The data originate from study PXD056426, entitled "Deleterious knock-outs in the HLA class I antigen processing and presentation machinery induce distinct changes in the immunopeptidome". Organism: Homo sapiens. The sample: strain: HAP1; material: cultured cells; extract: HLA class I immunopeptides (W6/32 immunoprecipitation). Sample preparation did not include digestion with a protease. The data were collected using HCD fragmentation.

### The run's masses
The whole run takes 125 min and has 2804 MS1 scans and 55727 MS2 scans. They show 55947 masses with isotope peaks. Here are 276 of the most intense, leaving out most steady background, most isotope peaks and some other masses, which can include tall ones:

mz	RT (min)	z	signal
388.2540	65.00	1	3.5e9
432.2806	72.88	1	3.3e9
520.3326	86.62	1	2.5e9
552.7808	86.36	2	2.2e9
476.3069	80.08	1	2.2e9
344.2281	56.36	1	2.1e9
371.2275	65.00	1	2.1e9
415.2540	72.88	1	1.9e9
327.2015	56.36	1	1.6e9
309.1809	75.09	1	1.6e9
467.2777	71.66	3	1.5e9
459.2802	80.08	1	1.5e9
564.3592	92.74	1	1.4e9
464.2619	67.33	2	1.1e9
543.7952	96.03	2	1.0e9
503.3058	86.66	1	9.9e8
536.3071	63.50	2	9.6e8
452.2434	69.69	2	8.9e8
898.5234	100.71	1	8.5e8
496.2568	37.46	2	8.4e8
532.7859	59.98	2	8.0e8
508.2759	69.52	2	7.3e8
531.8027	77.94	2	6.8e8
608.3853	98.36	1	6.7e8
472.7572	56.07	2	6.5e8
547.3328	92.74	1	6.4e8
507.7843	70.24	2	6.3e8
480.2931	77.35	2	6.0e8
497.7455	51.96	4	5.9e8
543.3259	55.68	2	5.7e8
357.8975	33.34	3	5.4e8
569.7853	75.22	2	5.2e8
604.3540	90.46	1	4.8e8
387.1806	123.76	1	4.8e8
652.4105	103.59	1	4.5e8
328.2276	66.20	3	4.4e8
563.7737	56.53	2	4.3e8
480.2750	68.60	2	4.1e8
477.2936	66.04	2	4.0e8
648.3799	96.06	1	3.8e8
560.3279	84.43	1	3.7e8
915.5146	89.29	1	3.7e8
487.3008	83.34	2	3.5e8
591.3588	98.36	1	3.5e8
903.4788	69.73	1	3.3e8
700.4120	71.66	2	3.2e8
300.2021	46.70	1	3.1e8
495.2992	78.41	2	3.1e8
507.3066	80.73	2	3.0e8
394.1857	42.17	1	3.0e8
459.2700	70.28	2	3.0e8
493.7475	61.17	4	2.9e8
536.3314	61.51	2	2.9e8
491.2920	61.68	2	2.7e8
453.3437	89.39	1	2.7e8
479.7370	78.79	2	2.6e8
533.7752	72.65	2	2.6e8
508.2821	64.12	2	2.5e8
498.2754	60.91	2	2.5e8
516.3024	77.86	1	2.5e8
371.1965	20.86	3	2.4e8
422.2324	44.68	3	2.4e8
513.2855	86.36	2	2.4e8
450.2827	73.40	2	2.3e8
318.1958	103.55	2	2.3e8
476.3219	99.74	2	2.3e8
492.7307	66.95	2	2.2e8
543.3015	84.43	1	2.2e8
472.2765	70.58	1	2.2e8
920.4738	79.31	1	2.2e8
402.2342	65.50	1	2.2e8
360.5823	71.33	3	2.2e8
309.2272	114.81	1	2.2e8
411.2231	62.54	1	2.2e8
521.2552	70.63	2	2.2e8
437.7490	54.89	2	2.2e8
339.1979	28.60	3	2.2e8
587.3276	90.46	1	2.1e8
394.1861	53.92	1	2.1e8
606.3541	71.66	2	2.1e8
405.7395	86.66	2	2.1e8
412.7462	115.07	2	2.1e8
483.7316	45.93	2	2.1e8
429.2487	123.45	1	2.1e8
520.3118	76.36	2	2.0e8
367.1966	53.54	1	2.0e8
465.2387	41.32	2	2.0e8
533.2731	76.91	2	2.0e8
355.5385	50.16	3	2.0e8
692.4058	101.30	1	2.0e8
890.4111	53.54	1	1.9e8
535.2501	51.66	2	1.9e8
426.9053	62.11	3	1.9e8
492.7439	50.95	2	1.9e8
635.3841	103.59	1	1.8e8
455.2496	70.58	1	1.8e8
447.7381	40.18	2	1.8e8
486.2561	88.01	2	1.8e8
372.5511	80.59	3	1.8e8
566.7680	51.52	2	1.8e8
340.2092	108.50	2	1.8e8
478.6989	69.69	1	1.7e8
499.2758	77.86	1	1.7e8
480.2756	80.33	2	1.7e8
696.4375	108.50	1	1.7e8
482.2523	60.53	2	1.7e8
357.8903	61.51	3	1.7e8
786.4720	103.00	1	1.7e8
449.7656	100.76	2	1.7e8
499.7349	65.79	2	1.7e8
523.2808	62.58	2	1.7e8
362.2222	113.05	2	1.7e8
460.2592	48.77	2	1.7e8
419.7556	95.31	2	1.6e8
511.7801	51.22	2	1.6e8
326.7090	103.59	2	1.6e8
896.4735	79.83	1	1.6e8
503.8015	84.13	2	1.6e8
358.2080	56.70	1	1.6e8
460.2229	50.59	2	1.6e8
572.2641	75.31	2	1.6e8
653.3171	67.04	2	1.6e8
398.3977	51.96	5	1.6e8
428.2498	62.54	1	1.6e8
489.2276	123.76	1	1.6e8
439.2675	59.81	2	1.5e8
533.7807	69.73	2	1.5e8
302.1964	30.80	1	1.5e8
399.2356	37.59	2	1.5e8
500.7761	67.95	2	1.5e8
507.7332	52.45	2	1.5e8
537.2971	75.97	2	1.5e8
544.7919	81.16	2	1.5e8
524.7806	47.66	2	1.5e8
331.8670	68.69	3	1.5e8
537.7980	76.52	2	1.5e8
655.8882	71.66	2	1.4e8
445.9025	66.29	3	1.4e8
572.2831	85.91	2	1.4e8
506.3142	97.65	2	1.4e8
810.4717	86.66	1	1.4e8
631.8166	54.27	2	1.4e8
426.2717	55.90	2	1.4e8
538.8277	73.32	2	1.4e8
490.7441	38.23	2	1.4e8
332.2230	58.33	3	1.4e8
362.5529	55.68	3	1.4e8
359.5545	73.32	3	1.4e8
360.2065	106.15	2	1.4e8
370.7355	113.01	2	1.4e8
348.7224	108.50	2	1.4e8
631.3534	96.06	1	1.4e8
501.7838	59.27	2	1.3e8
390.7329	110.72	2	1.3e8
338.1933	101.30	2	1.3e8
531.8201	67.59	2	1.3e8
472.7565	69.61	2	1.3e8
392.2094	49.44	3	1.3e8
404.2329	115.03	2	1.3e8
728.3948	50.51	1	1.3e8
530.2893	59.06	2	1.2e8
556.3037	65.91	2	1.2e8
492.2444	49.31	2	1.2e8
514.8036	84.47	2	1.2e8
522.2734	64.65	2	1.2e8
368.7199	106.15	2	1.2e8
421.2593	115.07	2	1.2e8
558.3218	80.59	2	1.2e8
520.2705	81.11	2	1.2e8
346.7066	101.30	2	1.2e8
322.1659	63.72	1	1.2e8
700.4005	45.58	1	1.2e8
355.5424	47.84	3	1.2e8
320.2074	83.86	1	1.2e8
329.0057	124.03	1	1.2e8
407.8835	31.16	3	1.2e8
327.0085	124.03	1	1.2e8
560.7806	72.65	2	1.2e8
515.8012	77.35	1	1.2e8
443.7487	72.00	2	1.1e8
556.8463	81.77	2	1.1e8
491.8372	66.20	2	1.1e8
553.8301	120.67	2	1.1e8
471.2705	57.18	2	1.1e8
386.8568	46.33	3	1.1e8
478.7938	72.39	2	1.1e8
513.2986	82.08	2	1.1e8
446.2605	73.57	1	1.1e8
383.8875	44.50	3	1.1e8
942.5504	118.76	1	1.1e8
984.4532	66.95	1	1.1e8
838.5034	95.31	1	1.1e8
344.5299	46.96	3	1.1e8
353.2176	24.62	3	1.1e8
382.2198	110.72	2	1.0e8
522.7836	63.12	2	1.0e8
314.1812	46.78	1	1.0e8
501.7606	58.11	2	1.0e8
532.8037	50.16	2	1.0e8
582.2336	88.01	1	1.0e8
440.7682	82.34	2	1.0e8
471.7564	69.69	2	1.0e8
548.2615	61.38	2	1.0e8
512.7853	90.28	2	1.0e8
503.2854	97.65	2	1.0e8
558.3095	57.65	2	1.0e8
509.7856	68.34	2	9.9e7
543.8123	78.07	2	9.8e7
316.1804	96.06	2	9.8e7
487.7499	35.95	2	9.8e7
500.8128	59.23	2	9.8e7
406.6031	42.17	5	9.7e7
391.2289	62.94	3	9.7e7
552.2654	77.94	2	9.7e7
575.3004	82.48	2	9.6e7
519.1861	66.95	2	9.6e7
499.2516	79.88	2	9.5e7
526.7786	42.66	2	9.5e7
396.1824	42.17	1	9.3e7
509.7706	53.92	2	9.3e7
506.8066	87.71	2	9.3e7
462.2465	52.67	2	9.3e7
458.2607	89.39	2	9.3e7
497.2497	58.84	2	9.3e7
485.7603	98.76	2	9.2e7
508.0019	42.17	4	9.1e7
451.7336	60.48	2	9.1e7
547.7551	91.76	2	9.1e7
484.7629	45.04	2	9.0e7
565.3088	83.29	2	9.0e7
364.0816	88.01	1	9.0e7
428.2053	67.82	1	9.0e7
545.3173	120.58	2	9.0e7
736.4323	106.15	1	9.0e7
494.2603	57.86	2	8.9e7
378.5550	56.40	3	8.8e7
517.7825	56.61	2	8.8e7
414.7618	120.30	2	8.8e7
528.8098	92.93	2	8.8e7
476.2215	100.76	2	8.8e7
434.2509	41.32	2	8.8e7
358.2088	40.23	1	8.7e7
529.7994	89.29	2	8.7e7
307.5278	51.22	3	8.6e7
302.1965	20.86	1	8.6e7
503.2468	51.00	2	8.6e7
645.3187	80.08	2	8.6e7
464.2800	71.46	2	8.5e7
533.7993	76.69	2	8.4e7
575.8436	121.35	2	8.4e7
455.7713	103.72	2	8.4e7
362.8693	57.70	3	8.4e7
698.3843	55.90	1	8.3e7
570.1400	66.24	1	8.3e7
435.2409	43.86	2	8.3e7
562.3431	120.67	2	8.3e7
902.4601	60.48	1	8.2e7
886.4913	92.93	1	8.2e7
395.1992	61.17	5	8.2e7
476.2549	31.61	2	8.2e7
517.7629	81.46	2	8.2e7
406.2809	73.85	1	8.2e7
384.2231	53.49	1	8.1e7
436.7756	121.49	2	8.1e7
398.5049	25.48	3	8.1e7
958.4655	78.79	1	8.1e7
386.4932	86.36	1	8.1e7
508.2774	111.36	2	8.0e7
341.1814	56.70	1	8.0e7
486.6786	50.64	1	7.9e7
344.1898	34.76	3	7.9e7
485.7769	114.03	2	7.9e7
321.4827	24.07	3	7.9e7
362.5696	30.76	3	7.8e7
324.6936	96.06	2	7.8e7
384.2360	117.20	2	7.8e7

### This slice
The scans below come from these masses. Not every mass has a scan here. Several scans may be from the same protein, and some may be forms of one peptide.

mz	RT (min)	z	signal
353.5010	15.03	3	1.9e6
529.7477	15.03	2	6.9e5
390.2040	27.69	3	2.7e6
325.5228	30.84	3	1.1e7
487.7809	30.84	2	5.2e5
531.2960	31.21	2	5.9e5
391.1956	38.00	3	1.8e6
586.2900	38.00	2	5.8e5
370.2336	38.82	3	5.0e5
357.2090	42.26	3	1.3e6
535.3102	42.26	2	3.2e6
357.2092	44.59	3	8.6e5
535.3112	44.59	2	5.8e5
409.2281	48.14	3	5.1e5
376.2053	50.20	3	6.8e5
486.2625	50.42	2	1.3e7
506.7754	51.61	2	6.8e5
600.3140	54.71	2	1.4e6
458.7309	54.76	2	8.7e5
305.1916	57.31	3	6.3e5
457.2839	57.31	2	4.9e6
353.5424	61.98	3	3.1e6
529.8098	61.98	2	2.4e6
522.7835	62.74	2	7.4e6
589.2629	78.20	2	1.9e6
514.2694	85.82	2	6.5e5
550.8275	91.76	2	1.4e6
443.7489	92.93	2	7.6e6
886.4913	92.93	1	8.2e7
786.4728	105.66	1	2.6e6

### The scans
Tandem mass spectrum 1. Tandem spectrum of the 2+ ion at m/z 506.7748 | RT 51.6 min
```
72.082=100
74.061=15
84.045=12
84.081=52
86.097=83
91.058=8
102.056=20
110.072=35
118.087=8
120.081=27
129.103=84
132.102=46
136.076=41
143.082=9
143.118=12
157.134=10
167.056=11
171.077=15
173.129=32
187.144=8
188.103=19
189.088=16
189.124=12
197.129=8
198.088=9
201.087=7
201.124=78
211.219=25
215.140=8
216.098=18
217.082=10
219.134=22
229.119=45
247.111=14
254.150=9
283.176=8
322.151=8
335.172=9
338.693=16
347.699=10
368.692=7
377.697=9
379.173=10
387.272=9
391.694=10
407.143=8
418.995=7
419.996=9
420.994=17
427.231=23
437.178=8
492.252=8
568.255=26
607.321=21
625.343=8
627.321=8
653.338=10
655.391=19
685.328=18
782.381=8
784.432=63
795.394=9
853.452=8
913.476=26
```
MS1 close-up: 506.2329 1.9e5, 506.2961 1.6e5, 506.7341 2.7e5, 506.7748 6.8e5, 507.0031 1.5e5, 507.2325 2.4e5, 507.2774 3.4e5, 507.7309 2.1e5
Interpreted peaks: y1 at 132.102, y6 at 655.391, y7 at 784.432, y8 at 913.476, b2 at 229.119, b6 at 685.328, b7 at 782.381, b7++ at 391.694, a2 at 201.124, internal GPV at 254.150, imm V at 72.082, imm E-H2O at 84.045, imm L/I at 86.097, imm E at 102.056
Peptide matches:
- VEENRGPVL: high
- VEANRDPIV: very low

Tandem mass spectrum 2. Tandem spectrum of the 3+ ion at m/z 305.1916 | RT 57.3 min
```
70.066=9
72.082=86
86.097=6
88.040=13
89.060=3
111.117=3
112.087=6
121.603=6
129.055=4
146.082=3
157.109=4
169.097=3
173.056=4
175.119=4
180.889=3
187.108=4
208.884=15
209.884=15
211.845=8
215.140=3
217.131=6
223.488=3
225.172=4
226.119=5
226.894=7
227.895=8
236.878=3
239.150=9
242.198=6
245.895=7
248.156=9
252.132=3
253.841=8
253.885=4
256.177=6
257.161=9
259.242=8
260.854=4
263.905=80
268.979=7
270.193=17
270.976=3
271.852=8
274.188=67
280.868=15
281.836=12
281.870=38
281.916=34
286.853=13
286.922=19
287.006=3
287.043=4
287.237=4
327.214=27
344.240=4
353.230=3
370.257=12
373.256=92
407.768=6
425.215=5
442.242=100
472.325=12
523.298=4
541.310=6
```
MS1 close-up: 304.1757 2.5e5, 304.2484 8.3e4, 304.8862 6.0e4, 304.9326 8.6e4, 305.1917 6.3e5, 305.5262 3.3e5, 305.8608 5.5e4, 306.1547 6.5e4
Interpreted peaks: y2 at 274.188, y3 at 373.256, y4 at 472.325, b2 at 270.193, b3 at 327.214, b4 at 442.242, b5 at 541.310, y2-H2O at 256.177, y2-NH3 at 257.161, b4-NH3 at 425.215, b5-H2O at 523.298, a2 at 242.198, internal GD at 173.056, imm V at 72.082, imm L/I at 86.097, imm D at 88.040, imm R-NH3 at 112.087
Peptide matches:
- RLGDVVRV: very high

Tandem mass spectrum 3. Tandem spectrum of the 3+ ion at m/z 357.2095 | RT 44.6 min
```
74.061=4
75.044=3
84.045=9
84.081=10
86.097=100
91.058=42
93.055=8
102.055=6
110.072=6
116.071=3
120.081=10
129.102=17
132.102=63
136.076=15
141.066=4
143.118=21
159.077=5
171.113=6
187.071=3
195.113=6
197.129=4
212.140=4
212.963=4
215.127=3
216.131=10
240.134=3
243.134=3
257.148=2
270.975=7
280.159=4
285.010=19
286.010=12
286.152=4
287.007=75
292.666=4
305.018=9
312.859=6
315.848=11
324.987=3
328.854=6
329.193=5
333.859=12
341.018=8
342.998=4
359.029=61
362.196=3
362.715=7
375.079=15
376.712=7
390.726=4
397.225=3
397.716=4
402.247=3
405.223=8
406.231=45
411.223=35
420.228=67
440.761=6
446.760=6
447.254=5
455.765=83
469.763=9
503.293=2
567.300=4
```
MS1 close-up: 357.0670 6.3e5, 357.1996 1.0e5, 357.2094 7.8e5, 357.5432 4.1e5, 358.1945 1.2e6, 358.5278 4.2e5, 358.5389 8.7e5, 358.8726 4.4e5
Interpreted peaks: y1 at 132.102, b2 at 286.152, b4++ at 257.148, b5++ at 292.666, b7++ at 376.712, b8++ at 420.228, b9++ at 469.763, b5-NH3 at 567.300, b8-H2O++ at 411.223, a3 at 329.193, internal APA at 240.134, imm E-H2O at 84.045, imm L/I at 86.097, imm E at 102.055
Peptide matches:
- REARAPASVL: very high

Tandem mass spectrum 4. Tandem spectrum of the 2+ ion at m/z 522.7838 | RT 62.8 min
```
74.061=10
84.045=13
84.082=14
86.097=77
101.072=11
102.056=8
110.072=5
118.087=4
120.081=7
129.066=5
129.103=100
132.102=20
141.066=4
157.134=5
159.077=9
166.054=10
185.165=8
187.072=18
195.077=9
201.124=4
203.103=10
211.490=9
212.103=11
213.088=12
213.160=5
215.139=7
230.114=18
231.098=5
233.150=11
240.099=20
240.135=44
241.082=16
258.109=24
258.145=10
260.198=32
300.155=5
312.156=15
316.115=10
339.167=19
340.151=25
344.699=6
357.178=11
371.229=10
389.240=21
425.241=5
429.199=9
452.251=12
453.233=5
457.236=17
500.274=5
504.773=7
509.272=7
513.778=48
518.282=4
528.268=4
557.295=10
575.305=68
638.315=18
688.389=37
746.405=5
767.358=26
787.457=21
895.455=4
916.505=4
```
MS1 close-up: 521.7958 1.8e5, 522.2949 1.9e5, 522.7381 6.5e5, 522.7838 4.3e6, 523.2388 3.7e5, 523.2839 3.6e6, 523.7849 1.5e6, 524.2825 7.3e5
Interpreted peaks: y1 at 132.102, y2 at 260.198, y3 at 389.240, y4 at 518.282, y5 at 575.305, y6 at 688.389, y6++ at 344.699, y7 at 787.457, y8 at 916.505, b2 at 258.109, b3 at 357.178, b8++ at 457.236, y3-H2O at 371.229, y4-H2O at 500.274, y5-H2O at 557.295, b2-H2O at 240.099, b2-NH3 at 241.082, b3-H2O at 339.167, b3-NH3 at 340.151, b4-H2O at 452.251, b4-NH3 at 453.233, b5-H2O at 509.272, b6-H2O at 638.315, b7-H2O at 767.358, b8-H2O at 895.455, a1 at 101.072, a2 at 230.114, precursor-H2O++ at 513.778, internal GE-CO at 159.077, internal VL-CO at 185.165, internal GE at 187.072, internal VL at 213.160, internal EK-H2O at 240.135, internal EK at 258.145, internal LGE at 300.155, internal GEE at 316.115, internal LGEE at 429.199, imm E-H2O at 84.045, imm K-NH3 at 84.082, imm L/I at 86.097, imm E at 102.056
Peptide matches:
- QEVLGEEKL: very high

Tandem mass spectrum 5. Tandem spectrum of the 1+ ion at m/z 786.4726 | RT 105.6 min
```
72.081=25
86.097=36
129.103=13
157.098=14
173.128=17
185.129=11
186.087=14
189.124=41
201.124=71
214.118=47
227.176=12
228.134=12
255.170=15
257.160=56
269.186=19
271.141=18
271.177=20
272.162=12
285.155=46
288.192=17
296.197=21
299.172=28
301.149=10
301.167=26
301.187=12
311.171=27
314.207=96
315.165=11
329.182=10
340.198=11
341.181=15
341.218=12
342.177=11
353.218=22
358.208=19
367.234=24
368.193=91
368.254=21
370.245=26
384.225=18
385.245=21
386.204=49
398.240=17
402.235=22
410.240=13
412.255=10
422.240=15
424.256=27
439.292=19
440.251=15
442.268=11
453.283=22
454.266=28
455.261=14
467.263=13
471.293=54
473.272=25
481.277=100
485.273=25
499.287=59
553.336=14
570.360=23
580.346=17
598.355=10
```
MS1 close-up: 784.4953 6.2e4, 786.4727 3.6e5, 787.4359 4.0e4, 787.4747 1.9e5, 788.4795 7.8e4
Interpreted peaks: y2 at 189.124, y3 at 288.192, y5 at 402.235, y6 at 473.272, b2 at 201.124, b3 at 314.207, b4 at 385.245, b5 at 442.268, b6 at 499.287, b7 at 598.355, b4-H2O at 367.234, b5-H2O at 424.256, b6-H2O at 481.277, b7-H2O at 580.346, a2 at 173.128, a6 at 471.293, a7 at 570.360, internal AGG at 186.087, internal GGV at 214.118, internal GGVG at 271.141, internal AGGV at 285.155, internal LAGG at 299.172, imm V at 72.081, imm L/I at 86.097
Peptide matches:
- SLLAGGVGL: very high

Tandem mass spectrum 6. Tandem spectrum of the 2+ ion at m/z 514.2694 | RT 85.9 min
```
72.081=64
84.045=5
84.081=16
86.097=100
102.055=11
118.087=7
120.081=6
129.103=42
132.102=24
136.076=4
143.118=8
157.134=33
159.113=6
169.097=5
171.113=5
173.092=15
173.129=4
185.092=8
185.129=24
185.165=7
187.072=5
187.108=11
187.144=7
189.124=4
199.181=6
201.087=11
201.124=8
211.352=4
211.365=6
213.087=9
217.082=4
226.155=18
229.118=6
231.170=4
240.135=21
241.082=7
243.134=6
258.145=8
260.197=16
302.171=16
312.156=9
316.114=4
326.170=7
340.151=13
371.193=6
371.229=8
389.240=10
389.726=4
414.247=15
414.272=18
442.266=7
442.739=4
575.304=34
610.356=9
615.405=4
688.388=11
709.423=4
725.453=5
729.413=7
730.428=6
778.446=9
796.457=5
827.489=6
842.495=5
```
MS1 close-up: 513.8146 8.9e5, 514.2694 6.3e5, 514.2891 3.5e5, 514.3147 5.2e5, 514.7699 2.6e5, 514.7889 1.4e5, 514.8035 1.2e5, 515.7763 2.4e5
Relative to scan 4, this peptide measures about 17.03 Da lighter. Shared peaks include scan 4's y1, y2, y3, y5 and y6. Shifted by that mass: that scan's b2 to 241.082, b3 to 340.151.
Interpreted peaks: y1 at 132.102, y2 at 260.197, y3 at 389.240, y5 at 575.304, y6 at 688.388, b2 at 241.082, b3 at 340.151, y3-H2O at 371.229, a1 at 84.045, a2 at 213.087, a3 at 312.156, internal GEE at 316.114, imm V at 72.081, imm K-NH3 at 84.081, imm L/I at 86.097, imm E at 102.055
Peptide matches:
- [-17.0265]-QEVLGEEKL: very high

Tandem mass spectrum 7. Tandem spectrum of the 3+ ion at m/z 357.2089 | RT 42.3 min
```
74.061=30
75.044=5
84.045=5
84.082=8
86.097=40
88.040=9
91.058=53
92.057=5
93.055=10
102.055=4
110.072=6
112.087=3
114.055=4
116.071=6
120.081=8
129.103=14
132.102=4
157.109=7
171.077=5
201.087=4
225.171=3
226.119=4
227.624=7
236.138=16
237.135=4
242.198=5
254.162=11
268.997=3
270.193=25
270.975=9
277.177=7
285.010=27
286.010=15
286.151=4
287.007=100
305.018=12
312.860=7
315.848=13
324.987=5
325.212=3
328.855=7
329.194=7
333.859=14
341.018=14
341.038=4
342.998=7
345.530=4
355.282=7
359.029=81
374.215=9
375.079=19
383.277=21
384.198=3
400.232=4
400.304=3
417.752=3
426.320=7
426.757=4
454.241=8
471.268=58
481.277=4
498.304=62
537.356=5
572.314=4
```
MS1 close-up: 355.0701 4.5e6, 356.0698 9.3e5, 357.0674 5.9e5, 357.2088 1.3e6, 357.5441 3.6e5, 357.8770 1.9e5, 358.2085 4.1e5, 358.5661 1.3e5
Interpreted peaks: y3 at 374.215, y4 at 471.268, y4++ at 236.138, y5 at 572.314, b2 at 270.193, b3 at 383.277, b4 at 498.304, b7++ at 426.757, y2-NH3 at 201.087, y4-NH3 at 454.241, y4-NH3++ at 227.624, b4-NH3 at 481.277, b7-H2O++ at 417.752, a2 at 242.198, a3 at 355.282, imm T at 74.061, imm Q-NH3 at 84.045, imm L/I at 86.097, imm D at 88.040, imm R-NH3 at 112.087
Peptide matches:
- RLLDTPRQA: very high

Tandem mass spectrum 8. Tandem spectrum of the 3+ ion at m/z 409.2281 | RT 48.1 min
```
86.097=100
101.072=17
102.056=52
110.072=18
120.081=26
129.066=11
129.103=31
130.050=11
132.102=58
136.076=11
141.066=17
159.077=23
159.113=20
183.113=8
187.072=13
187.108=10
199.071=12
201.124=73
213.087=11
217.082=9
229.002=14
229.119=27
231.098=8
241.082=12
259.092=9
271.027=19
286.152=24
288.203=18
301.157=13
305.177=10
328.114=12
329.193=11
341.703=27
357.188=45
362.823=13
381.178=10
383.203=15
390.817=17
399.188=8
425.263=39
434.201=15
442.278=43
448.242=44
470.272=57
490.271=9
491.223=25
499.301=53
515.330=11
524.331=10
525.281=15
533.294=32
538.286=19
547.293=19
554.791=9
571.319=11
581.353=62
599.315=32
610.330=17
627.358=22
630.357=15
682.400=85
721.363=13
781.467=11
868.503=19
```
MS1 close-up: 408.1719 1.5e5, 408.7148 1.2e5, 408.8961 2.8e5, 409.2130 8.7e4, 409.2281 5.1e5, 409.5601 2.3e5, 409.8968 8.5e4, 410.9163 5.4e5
Interpreted peaks: y1 at 132.102, y4 at 442.278, y5 at 499.301, y6 at 627.358, b2 at 286.152, b3 at 357.188, b4 at 470.272, b5 at 599.315, y6-NH3 at 610.330, a3 at 329.193, a5 at 571.319, imm L/I at 86.097, imm Q at 101.072, imm E at 102.056
Peptide matches:
- REALEQGPRGL: very high

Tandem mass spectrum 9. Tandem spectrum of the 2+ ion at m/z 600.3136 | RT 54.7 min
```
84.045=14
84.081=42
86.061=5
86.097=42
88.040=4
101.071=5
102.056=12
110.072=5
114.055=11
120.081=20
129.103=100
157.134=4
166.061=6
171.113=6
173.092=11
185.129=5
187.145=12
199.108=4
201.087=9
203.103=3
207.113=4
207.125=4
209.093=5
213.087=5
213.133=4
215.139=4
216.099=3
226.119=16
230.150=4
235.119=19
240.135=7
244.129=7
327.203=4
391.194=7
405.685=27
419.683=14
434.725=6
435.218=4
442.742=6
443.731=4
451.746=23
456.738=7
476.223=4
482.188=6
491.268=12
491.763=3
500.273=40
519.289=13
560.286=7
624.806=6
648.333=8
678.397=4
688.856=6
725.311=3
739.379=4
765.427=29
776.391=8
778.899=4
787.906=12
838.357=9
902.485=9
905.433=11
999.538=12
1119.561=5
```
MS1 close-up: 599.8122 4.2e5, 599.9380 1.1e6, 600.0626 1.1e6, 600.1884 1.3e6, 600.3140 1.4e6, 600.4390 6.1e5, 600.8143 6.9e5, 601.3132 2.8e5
Interpreted peaks: y5 at 678.397, y6 at 765.427, y7 at 902.485, y7++ at 451.746, y8 at 999.538, y8++ at 500.273, b2 at 201.087, y7-H2O++ at 442.742, y8-H2O++ at 491.268, y8-NH3++ at 491.763, a2 at 173.092, imm E-H2O at 84.045, imm L/I at 86.097, imm E at 102.056, imm H at 110.072
Peptide matches:
- AEPHSLRYNL: high

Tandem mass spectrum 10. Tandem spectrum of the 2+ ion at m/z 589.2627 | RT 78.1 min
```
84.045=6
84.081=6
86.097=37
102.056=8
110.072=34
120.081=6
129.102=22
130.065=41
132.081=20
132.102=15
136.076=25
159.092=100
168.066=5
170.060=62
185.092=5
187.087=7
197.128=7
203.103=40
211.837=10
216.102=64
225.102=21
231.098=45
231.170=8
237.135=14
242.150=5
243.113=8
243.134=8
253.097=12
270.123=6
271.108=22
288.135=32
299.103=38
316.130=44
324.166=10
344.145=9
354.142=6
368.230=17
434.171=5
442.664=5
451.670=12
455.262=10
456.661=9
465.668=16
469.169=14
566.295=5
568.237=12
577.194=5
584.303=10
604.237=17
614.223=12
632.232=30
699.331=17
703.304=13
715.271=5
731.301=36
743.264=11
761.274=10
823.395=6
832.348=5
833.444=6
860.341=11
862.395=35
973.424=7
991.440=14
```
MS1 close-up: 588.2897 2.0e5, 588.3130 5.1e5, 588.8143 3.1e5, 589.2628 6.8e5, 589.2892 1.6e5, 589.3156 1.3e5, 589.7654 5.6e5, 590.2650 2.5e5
Interpreted peaks: y1 at 132.102, y2 at 231.170, y3 at 368.230, y4 at 455.262, y5 at 584.303, y6 at 699.331, y7 at 862.395, y8 at 991.440, b2 at 316.130, y5-H2O at 566.295, y8-H2O at 973.424, a2 at 288.135, internal SHV at 324.166, internal ESH at 354.142, internal DESH at 469.169, imm E-H2O at 84.045, imm L/I at 86.097, imm E at 102.056, imm H at 110.072, imm Y at 136.076, imm W at 159.092
Peptide matches:
- WEYDESHVI: very high

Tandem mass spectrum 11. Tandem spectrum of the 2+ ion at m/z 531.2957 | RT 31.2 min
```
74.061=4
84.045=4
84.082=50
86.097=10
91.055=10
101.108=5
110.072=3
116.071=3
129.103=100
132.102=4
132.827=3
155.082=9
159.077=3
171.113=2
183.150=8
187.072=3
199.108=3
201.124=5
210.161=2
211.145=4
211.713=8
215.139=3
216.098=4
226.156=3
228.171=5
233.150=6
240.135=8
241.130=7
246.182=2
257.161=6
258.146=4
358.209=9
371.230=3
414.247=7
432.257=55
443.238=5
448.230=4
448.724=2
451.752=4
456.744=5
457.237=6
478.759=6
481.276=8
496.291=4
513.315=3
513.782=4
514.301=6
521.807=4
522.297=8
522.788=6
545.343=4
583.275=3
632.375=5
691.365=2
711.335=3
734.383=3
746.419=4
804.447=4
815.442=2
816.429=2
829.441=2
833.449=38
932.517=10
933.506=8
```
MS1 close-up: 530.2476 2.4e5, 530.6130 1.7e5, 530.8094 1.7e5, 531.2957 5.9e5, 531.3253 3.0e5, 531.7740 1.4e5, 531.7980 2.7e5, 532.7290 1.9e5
Interpreted peaks: y1 at 132.102, y2 at 233.150, y6 at 691.365, y7 at 804.447, b2 at 258.146, b3 at 371.230, b7 at 829.441, y2-H2O at 215.139, b2-H2O at 240.135, b8-H2O++ at 456.744, b8-NH3++ at 457.237, a1 at 101.108, precursor-H2O++ at 522.297, precursor-NH3++ at 522.788, imm T at 74.061, imm E-H2O at 84.045, imm K-NH3 at 84.082, imm L/I at 86.097
Peptide matches:
- KELKTDNTL: very high

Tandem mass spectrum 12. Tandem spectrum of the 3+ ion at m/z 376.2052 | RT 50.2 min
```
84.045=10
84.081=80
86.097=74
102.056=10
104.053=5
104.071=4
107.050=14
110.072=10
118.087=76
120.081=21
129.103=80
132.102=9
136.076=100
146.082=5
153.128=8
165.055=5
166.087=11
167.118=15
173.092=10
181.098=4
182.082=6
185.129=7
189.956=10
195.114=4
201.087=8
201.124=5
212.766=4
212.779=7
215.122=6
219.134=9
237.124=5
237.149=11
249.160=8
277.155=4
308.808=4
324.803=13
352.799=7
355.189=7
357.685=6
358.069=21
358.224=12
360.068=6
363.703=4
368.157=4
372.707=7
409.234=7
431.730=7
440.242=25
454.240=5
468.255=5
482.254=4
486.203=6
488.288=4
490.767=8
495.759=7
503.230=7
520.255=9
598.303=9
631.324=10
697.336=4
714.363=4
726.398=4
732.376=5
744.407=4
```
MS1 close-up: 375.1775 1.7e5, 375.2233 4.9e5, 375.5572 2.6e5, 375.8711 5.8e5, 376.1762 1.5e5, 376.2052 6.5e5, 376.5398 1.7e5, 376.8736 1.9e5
Interpreted peaks: y1 at 118.087, y2 at 219.134, b3++ at 173.092, y2-H2O at 201.124, imm E-H2O at 84.045, imm K-NH3 at 84.081, imm L/I at 86.097, imm E at 102.056, imm Y at 136.076
Peptide matches:
- KESVLSTYTV: low

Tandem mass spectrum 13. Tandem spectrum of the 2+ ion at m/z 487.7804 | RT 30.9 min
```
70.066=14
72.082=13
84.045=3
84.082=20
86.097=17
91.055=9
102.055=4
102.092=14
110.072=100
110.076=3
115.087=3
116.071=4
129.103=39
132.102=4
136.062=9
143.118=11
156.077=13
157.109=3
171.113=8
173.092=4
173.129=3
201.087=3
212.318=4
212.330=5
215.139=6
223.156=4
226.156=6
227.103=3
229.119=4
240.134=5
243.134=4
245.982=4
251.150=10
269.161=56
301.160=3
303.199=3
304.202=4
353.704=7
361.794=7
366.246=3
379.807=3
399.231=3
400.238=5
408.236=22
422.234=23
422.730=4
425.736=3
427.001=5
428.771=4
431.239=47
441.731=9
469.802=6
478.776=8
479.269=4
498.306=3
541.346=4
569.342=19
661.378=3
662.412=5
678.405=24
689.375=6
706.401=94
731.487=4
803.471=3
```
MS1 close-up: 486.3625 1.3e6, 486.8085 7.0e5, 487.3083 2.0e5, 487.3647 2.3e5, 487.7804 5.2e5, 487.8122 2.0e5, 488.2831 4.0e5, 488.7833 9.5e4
Interpreted peaks: y1 at 132.102, y2 at 269.161, b4 at 498.306, b5 at 569.342, b6 at 706.401, b6++ at 353.704, b7++ at 422.234, y2-H2O at 251.150, b6-NH3 at 689.375, a5 at 541.346, a6 at 678.405, precursor-H2O++ at 478.776, precursor-NH3++ at 479.269, internal VA-CO at 143.118, internal VA at 171.113, internal EL-CO at 215.139, internal EL at 243.134, imm V at 72.082, imm E-H2O at 84.045, imm L/I at 86.097, imm E at 102.055, imm H at 110.072
Peptide matches:
- RELVAHHL: very high

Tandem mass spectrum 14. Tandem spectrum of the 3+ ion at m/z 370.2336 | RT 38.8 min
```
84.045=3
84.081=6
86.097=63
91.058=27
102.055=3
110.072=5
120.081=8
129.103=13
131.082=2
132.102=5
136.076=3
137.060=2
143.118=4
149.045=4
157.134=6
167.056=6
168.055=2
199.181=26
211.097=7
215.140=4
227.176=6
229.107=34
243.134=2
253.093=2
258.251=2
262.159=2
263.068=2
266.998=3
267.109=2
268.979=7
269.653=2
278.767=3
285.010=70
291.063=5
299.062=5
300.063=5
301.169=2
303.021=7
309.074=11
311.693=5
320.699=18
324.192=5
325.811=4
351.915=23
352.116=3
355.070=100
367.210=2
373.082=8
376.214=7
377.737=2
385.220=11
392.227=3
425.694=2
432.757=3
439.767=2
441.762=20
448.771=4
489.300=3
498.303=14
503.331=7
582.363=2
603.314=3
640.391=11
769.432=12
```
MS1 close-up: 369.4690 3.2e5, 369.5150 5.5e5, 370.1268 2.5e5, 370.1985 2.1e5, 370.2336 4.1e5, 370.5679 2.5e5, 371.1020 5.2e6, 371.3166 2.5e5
Interpreted peaks: y4 at 503.331, y5 at 640.391, y5++ at 320.699, y6 at 769.432, y6++ at 385.220, y7++ at 441.762, y8++ at 498.303, b2 at 227.176, y5-H2O++ at 311.693, y6-H2O++ at 376.214, y7-H2O++ at 432.757, y8-H2O++ at 489.300, a2 at 199.181, imm E-H2O at 84.045, imm K-NH3 at 84.081, imm L/I at 86.097, imm E at 102.055, imm H at 110.072
Peptide matches:
- LLIEHTRKV: very high

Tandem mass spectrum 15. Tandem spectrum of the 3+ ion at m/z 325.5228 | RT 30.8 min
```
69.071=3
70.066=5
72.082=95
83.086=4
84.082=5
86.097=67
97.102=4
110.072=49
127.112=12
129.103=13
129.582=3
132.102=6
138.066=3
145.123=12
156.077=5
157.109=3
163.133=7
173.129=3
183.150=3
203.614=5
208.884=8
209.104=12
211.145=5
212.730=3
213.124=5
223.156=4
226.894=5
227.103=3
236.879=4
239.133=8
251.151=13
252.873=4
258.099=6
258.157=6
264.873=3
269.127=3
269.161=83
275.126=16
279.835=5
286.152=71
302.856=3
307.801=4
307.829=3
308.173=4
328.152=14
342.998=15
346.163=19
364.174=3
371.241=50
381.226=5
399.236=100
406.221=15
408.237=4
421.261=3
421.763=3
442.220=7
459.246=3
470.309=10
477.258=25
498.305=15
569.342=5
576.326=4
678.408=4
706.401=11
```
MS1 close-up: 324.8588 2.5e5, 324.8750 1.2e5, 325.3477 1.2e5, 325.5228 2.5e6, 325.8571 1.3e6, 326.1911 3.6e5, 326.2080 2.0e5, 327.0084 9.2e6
Same neutral mass as scan 13, at another charge and at about the same time. The peaks in common include that scan's b4, b5, b6, y1 and y2.
Interpreted peaks: y1 at 132.102, y2 at 269.161, y3 at 406.221, y3++ at 203.614, y4 at 477.258, y4++ at 239.133, y5 at 576.326, b2 at 286.152, b3 at 399.236, b4 at 498.305, b5 at 569.342, b6 at 706.401, y2-H2O at 251.151, y4-H2O at 459.246, b2-NH3 at 269.127, b3-H2O at 381.226, a2 at 258.157, a3 at 371.241, a4 at 470.309, a6 at 678.408, internal AH at 209.104, internal HH at 275.126, internal VAH at 308.173, internal AHH at 346.163, imm V at 72.082, imm L/I at 86.097, imm H at 110.072
Peptide matches:
- RELVAHHL: very high

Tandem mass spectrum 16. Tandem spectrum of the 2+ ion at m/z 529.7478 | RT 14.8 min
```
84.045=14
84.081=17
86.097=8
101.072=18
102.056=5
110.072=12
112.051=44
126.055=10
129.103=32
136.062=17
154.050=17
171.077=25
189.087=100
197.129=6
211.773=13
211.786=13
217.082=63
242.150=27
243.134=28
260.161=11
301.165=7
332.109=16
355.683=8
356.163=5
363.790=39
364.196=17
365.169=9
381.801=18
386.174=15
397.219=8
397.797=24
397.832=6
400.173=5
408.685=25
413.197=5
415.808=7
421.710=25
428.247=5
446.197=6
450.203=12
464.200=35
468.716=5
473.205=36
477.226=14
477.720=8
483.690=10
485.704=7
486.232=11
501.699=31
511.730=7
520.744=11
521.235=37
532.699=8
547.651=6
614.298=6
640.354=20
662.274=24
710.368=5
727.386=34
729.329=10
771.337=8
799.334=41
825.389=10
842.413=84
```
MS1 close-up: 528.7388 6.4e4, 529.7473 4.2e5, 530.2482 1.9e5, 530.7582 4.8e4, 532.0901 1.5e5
Interpreted peaks: y2 at 260.161, y3 at 397.219, y5 at 640.354, y6 at 727.386, y6++ at 364.196, y7 at 842.413, y7++ at 421.710, y8++ at 486.232, b2 at 217.082, b3 at 332.109, b6 at 662.274, b7 at 799.334, b7++ at 400.173, b8++ at 464.200, y2-H2O at 242.150, y2-NH3 at 243.134, y6-NH3++ at 355.683, y7-NH3 at 825.389, y7-NH3++ at 413.197, y8-H2O++ at 477.226, y8-NH3++ at 477.720, a2 at 189.087, a7 at 771.337, precursor-H2O++ at 520.744, precursor-NH3++ at 521.235, internal DSSR at 446.197, imm E-H2O at 84.045, imm L/I at 86.097, imm Q at 101.072, imm E at 102.056, imm H at 110.072
Peptide matches:
- SEDSSRHQL: very high

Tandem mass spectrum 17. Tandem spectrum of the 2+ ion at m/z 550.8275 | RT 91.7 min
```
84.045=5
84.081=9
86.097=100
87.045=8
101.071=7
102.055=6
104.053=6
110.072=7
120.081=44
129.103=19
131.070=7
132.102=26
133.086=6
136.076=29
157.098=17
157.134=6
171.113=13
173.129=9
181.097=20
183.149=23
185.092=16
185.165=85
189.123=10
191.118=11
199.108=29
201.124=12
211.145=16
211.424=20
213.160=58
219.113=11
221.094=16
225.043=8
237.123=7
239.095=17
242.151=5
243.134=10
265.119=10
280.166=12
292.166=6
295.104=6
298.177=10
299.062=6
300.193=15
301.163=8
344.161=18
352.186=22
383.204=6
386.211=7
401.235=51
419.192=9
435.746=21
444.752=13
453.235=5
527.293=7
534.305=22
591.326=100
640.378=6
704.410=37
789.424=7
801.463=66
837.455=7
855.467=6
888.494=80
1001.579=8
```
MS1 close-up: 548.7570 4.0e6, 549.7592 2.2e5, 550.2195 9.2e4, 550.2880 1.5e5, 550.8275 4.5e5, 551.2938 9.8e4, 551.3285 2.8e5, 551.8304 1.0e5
Interpreted peaks: y4 at 534.305, y5 at 591.326, y6 at 704.410, y7 at 801.463, y7++ at 401.235, y8 at 888.494, y8++ at 444.752, y9 at 1001.579, b2 at 213.160, b3 at 300.193, y8-H2O++ at 435.746, a2 at 185.165, internal SP-CO at 157.098, internal LG at 171.113, internal LS-CO at 173.129, internal PL-CO at 183.149, internal SP at 185.092, internal LS at 201.124, internal PL at 211.145, internal LSP-H2O at 280.166, internal LSP at 298.177, imm L/I at 86.097, imm Y at 136.076
Peptide matches:
- VLSPLGPYRV: very high

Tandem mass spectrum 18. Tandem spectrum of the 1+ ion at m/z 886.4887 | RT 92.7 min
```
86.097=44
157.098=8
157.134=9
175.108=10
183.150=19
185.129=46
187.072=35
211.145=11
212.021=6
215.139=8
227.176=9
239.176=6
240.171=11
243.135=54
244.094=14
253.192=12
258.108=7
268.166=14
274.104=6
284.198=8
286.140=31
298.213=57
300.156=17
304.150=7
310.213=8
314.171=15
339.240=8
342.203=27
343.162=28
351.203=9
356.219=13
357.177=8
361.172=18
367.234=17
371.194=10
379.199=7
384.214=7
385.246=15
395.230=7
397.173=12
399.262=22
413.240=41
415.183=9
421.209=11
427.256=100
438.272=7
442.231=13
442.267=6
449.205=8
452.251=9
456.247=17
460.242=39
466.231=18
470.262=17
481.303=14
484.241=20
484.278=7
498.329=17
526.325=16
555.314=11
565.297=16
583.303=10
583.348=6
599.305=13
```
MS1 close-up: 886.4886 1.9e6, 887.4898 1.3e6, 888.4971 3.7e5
Interpreted peaks: y2 at 175.108, y3 at 304.150, y4 at 361.172, y5 at 460.242, b2 at 185.129, b3 at 298.213, b4 at 427.256, b5 at 526.325, b6 at 583.348, y2-H2O at 157.098, y3-H2O at 286.140, y4-H2O at 343.162, y5-H2O at 442.231, a2 at 157.134, a4 at 399.262, a5 at 498.329, internal GEG at 244.094, internal IEV at 342.203, internal LIE at 356.219, internal EVGE at 415.183, imm L/I at 86.097
Peptide matches:
- ALIEVGEGV: very high

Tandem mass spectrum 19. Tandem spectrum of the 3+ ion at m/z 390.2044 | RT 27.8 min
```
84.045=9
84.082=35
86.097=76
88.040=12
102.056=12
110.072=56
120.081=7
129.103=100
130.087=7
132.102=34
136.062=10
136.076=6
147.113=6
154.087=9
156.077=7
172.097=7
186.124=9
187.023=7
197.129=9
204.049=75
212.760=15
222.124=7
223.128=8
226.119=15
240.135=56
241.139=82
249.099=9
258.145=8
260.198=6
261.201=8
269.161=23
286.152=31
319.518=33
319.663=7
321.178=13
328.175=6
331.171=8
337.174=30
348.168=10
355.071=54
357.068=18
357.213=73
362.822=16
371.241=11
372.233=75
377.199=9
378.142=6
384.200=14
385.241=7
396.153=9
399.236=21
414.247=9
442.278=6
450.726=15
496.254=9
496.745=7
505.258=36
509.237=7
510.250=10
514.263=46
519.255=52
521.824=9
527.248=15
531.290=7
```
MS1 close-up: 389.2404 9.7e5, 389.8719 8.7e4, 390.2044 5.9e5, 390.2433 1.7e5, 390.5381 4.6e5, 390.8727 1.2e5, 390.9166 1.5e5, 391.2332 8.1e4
Interpreted peaks: y1 at 132.102, y4 at 527.248, y5++ at 328.175, b4 at 514.263, b8++ at 519.255, y4-H2O at 509.237, y5-NH3++ at 319.663, b4-H2O at 496.254, b6-H2O++ at 377.199, b8-H2O++ at 510.250, a1 at 102.056, precursor-H2O+++ at 384.200, internal EHE-H2O at 378.142, internal EHE at 396.153, internal RKE at 414.247, imm E-H2O at 84.045, imm K-NH3 at 84.082, imm L/I at 86.097, imm H at 110.072
Peptide matches:
- EEVRKEHEI: low
- KGQEKAEELH: very low

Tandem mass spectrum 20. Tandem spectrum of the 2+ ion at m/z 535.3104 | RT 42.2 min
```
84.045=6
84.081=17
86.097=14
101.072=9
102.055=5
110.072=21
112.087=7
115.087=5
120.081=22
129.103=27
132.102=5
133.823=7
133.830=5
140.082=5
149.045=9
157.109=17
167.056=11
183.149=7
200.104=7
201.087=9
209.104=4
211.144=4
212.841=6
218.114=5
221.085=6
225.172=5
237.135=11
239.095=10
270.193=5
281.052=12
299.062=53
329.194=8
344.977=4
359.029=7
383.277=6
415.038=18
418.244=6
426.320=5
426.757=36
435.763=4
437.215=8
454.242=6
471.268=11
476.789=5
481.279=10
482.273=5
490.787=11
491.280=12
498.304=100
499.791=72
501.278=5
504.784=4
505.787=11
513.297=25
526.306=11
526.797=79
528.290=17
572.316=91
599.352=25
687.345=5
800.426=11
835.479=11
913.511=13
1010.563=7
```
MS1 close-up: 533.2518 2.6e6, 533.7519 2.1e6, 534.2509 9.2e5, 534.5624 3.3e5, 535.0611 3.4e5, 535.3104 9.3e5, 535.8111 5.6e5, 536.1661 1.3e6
The same neutral mass as scan 7, at another charge and at about the same time. Recurring here: scan 7's b2, b3, b4, b7++, y4 and y5.
Interpreted peaks: y2 at 218.114, y4 at 471.268, y5 at 572.316, y6 at 687.345, y7 at 800.426, y8 at 913.511, b2 at 270.193, b3 at 383.277, b4 at 498.304, b5 at 599.352, b7++ at 426.757, b8++ at 490.787, y2-H2O at 200.104, y2-NH3 at 201.087, y4-NH3 at 454.242, b4-NH3 at 481.279, b7-NH3 at 835.479, b7-NH3++ at 418.244, b8-NH3++ at 482.273, precursor-H2O++ at 526.306, precursor-NH3++ at 526.797, imm Q-NH3 at 84.045, imm L/I at 86.097, imm Q at 101.072, imm R-NH3 at 112.087
Peptide matches:
- RLLDTPRQA: very high

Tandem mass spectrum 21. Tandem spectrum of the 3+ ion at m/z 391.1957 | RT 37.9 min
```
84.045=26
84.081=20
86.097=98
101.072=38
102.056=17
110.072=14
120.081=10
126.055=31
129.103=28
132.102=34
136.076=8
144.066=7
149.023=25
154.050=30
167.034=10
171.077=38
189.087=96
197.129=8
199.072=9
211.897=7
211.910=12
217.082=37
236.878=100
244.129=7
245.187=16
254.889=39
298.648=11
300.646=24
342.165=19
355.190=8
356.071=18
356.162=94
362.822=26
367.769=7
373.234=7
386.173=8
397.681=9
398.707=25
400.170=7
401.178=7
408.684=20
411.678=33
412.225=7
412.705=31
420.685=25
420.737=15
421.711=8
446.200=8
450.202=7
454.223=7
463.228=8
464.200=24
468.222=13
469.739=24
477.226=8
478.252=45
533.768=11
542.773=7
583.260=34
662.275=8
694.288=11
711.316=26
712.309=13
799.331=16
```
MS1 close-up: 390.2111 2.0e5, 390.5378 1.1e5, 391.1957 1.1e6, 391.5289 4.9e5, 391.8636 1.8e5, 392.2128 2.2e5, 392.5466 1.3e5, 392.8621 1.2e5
Relative to scan 16, the neutral mass is about 113.08 Da heavier. Recurring here: scan 16's b2, b6, b7, b7++ and b8++. Moved by the same mass, divided by the ion's charge: scan 16's y6++ to 420.737 (y7++ here), y7++ to 478.252 (y8++ here), y8++ to 542.773 (y9++ here).
Interpreted peaks: y1 at 132.102, y2 at 245.187, y7++ at 420.737, y8++ at 478.252, y9++ at 542.773, b2 at 217.082, b6 at 662.275, b7 at 799.331, b7++ at 400.170, b8++ at 464.200, y7-NH3++ at 412.225, y8-NH3++ at 469.739, y9-H2O++ at 533.768, b2-H2O at 199.072, a2 at 189.087, internal DSSR at 446.200, imm E-H2O at 84.045, imm L/I at 86.097, imm Q at 101.072, imm E at 102.056, imm H at 110.072
Peptide matches:
- SEDSSRHQLL: very high

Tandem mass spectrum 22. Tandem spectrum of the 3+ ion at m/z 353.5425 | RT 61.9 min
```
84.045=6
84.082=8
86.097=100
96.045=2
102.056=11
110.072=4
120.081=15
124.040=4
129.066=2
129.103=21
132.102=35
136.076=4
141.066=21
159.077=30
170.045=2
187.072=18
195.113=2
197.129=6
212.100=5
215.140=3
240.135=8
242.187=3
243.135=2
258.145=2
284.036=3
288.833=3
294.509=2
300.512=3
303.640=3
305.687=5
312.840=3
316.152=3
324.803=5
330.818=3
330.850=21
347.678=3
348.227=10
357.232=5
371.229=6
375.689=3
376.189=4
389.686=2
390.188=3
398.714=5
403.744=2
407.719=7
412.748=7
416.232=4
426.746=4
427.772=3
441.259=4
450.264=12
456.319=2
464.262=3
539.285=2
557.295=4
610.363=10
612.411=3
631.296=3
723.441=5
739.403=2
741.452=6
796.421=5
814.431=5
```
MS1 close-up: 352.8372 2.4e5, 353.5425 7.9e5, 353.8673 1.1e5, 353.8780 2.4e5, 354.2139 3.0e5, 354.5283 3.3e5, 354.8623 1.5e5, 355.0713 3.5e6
Interpreted peaks: y1 at 132.102, b2 at 187.072, b5 at 557.295, b7 at 814.431, b7++ at 407.719, b8++ at 464.262, y7-H2O++ at 427.772, b5-H2O at 539.285, b7-H2O at 796.421, b7-H2O++ at 398.714, a2 at 159.077, internal EI-CO at 215.140, internal EK-H2O at 240.135, internal KL at 242.187, internal EI at 243.135, internal EK at 258.145, internal EKL at 371.229, imm E-H2O at 84.045, imm K-NH3 at 84.082, imm L/I at 86.097, imm E at 102.056
Peptide matches:
- GEEKLKEIL: very high

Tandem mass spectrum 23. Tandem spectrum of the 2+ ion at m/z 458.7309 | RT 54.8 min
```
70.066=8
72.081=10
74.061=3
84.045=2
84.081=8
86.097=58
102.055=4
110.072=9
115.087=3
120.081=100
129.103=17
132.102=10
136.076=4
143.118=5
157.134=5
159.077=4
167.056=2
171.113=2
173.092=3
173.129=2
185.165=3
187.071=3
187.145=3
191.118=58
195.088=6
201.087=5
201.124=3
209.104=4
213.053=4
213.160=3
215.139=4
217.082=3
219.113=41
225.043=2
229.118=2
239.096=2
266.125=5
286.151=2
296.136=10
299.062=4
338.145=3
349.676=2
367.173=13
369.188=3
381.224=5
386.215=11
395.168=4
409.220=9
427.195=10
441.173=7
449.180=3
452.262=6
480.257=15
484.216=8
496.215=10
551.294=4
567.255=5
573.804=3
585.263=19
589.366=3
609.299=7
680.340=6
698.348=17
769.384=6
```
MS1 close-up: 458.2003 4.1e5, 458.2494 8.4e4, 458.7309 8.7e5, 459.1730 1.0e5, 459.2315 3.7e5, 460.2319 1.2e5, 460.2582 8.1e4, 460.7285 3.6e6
Interpreted peaks: y4 at 427.195, y5 at 484.216, y6 at 585.263, y7 at 698.348, y7++ at 349.676, y8 at 769.384, b2 at 219.113, y2-H2O at 201.087, y6-H2O at 567.255, a2 at 191.118, internal TG at 159.077, internal IT-CO at 187.145, internal GH at 195.088, internal HA at 209.104, internal IT at 215.139, internal GHA at 266.125, internal TGH at 296.136, internal HAE at 338.145, internal TGHA at 367.173, internal GHAE at 395.168, internal ITGH at 409.220, imm T at 74.061, imm E-H2O at 84.045, imm L/I at 86.097, imm E at 102.055, imm H at 110.072, imm F at 120.081
Peptide matches:
- FAITGHAEA: very high

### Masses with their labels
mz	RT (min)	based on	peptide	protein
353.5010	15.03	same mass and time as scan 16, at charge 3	SEDSSRHQL	MIS18A
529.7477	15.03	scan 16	SEDSSRHQL	MIS18A
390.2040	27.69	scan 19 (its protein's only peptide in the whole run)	EEVRKEHEI (uncertain)	TSNAXIP1, if the peptide is right (rests on one peptide)
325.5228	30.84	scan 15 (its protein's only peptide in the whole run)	RELVAHHL	CCNI (rests on one peptide)
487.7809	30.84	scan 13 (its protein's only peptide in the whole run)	RELVAHHL	CCNI (rests on one peptide)
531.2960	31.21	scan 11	KELKTDNTL	PTBP2
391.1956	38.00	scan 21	SEDSSRHQLL	MIS18A
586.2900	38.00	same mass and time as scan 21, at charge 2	SEDSSRHQLL	MIS18A
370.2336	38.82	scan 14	LLIEHTRKV	ZNF462
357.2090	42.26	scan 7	RLLDTPRQA	CEP76
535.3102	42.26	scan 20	RLLDTPRQA	CEP76
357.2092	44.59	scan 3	REARAPASVL	PRKAR2A
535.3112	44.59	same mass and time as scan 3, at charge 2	REARAPASVL	PRKAR2A
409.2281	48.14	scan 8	REALEQGPRGL	GHDC
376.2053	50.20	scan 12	KESVLSTYTV (only a guess)	CARNMT1, if the peptide is right
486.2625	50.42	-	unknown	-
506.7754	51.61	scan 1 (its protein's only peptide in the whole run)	VEENRGPVL	PCOLCE (rests on one peptide)
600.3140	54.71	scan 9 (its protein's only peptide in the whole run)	AEPHSLRYNL	MICA (or a close relative) (rests on one peptide)
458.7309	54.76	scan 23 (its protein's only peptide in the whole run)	FAITGHAEA	BTF3L4 (rests on one peptide)
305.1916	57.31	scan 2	RLGDVVRV	GHDC
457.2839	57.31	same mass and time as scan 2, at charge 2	RLGDVVRV	GHDC
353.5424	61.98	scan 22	GEEKLKEIL	YARS1
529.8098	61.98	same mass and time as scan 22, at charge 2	GEEKLKEIL	YARS1
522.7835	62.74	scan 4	QEVLGEEKL	YARS1
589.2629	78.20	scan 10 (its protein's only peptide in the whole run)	WEYDESHVI	STYXL1 (rests on one peptide)
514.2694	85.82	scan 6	[-17.0265]-QEVLGEEKL	YARS1
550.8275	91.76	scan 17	VLSPLGPYRV	PNMA8A
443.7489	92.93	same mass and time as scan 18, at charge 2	ALIEVGEGV	PNMA8A
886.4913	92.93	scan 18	ALIEVGEGV	PNMA8A
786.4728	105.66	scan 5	SLLAGGVGL	TTF2

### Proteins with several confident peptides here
- Scans 2 and 8: 2 peptides of GH3 domain-containing protein (GHDC, Q8N2G8). These scans cover residues 241-251 and 363-370 of its 530 residues.
- Scans 4, 6 and 22: 2 peptides of Tyrosine--tRNA ligase, cytoplasmic (YARS1, P54577). These scans cover residues 19-31 of its 528 residues.
- Scans 16 and 21: 2 peptides of Protein Mis18-alpha (MIS18A, Q9NYP9). These scans cover residues 36-45 of its 233 residues.
- Scans 17 and 18: 2 peptides of Paraneoplastic antigen-like protein 8A (PNMA8A, Q86V59). These scans cover residues 46-55 and 69-77 of its 439 residues.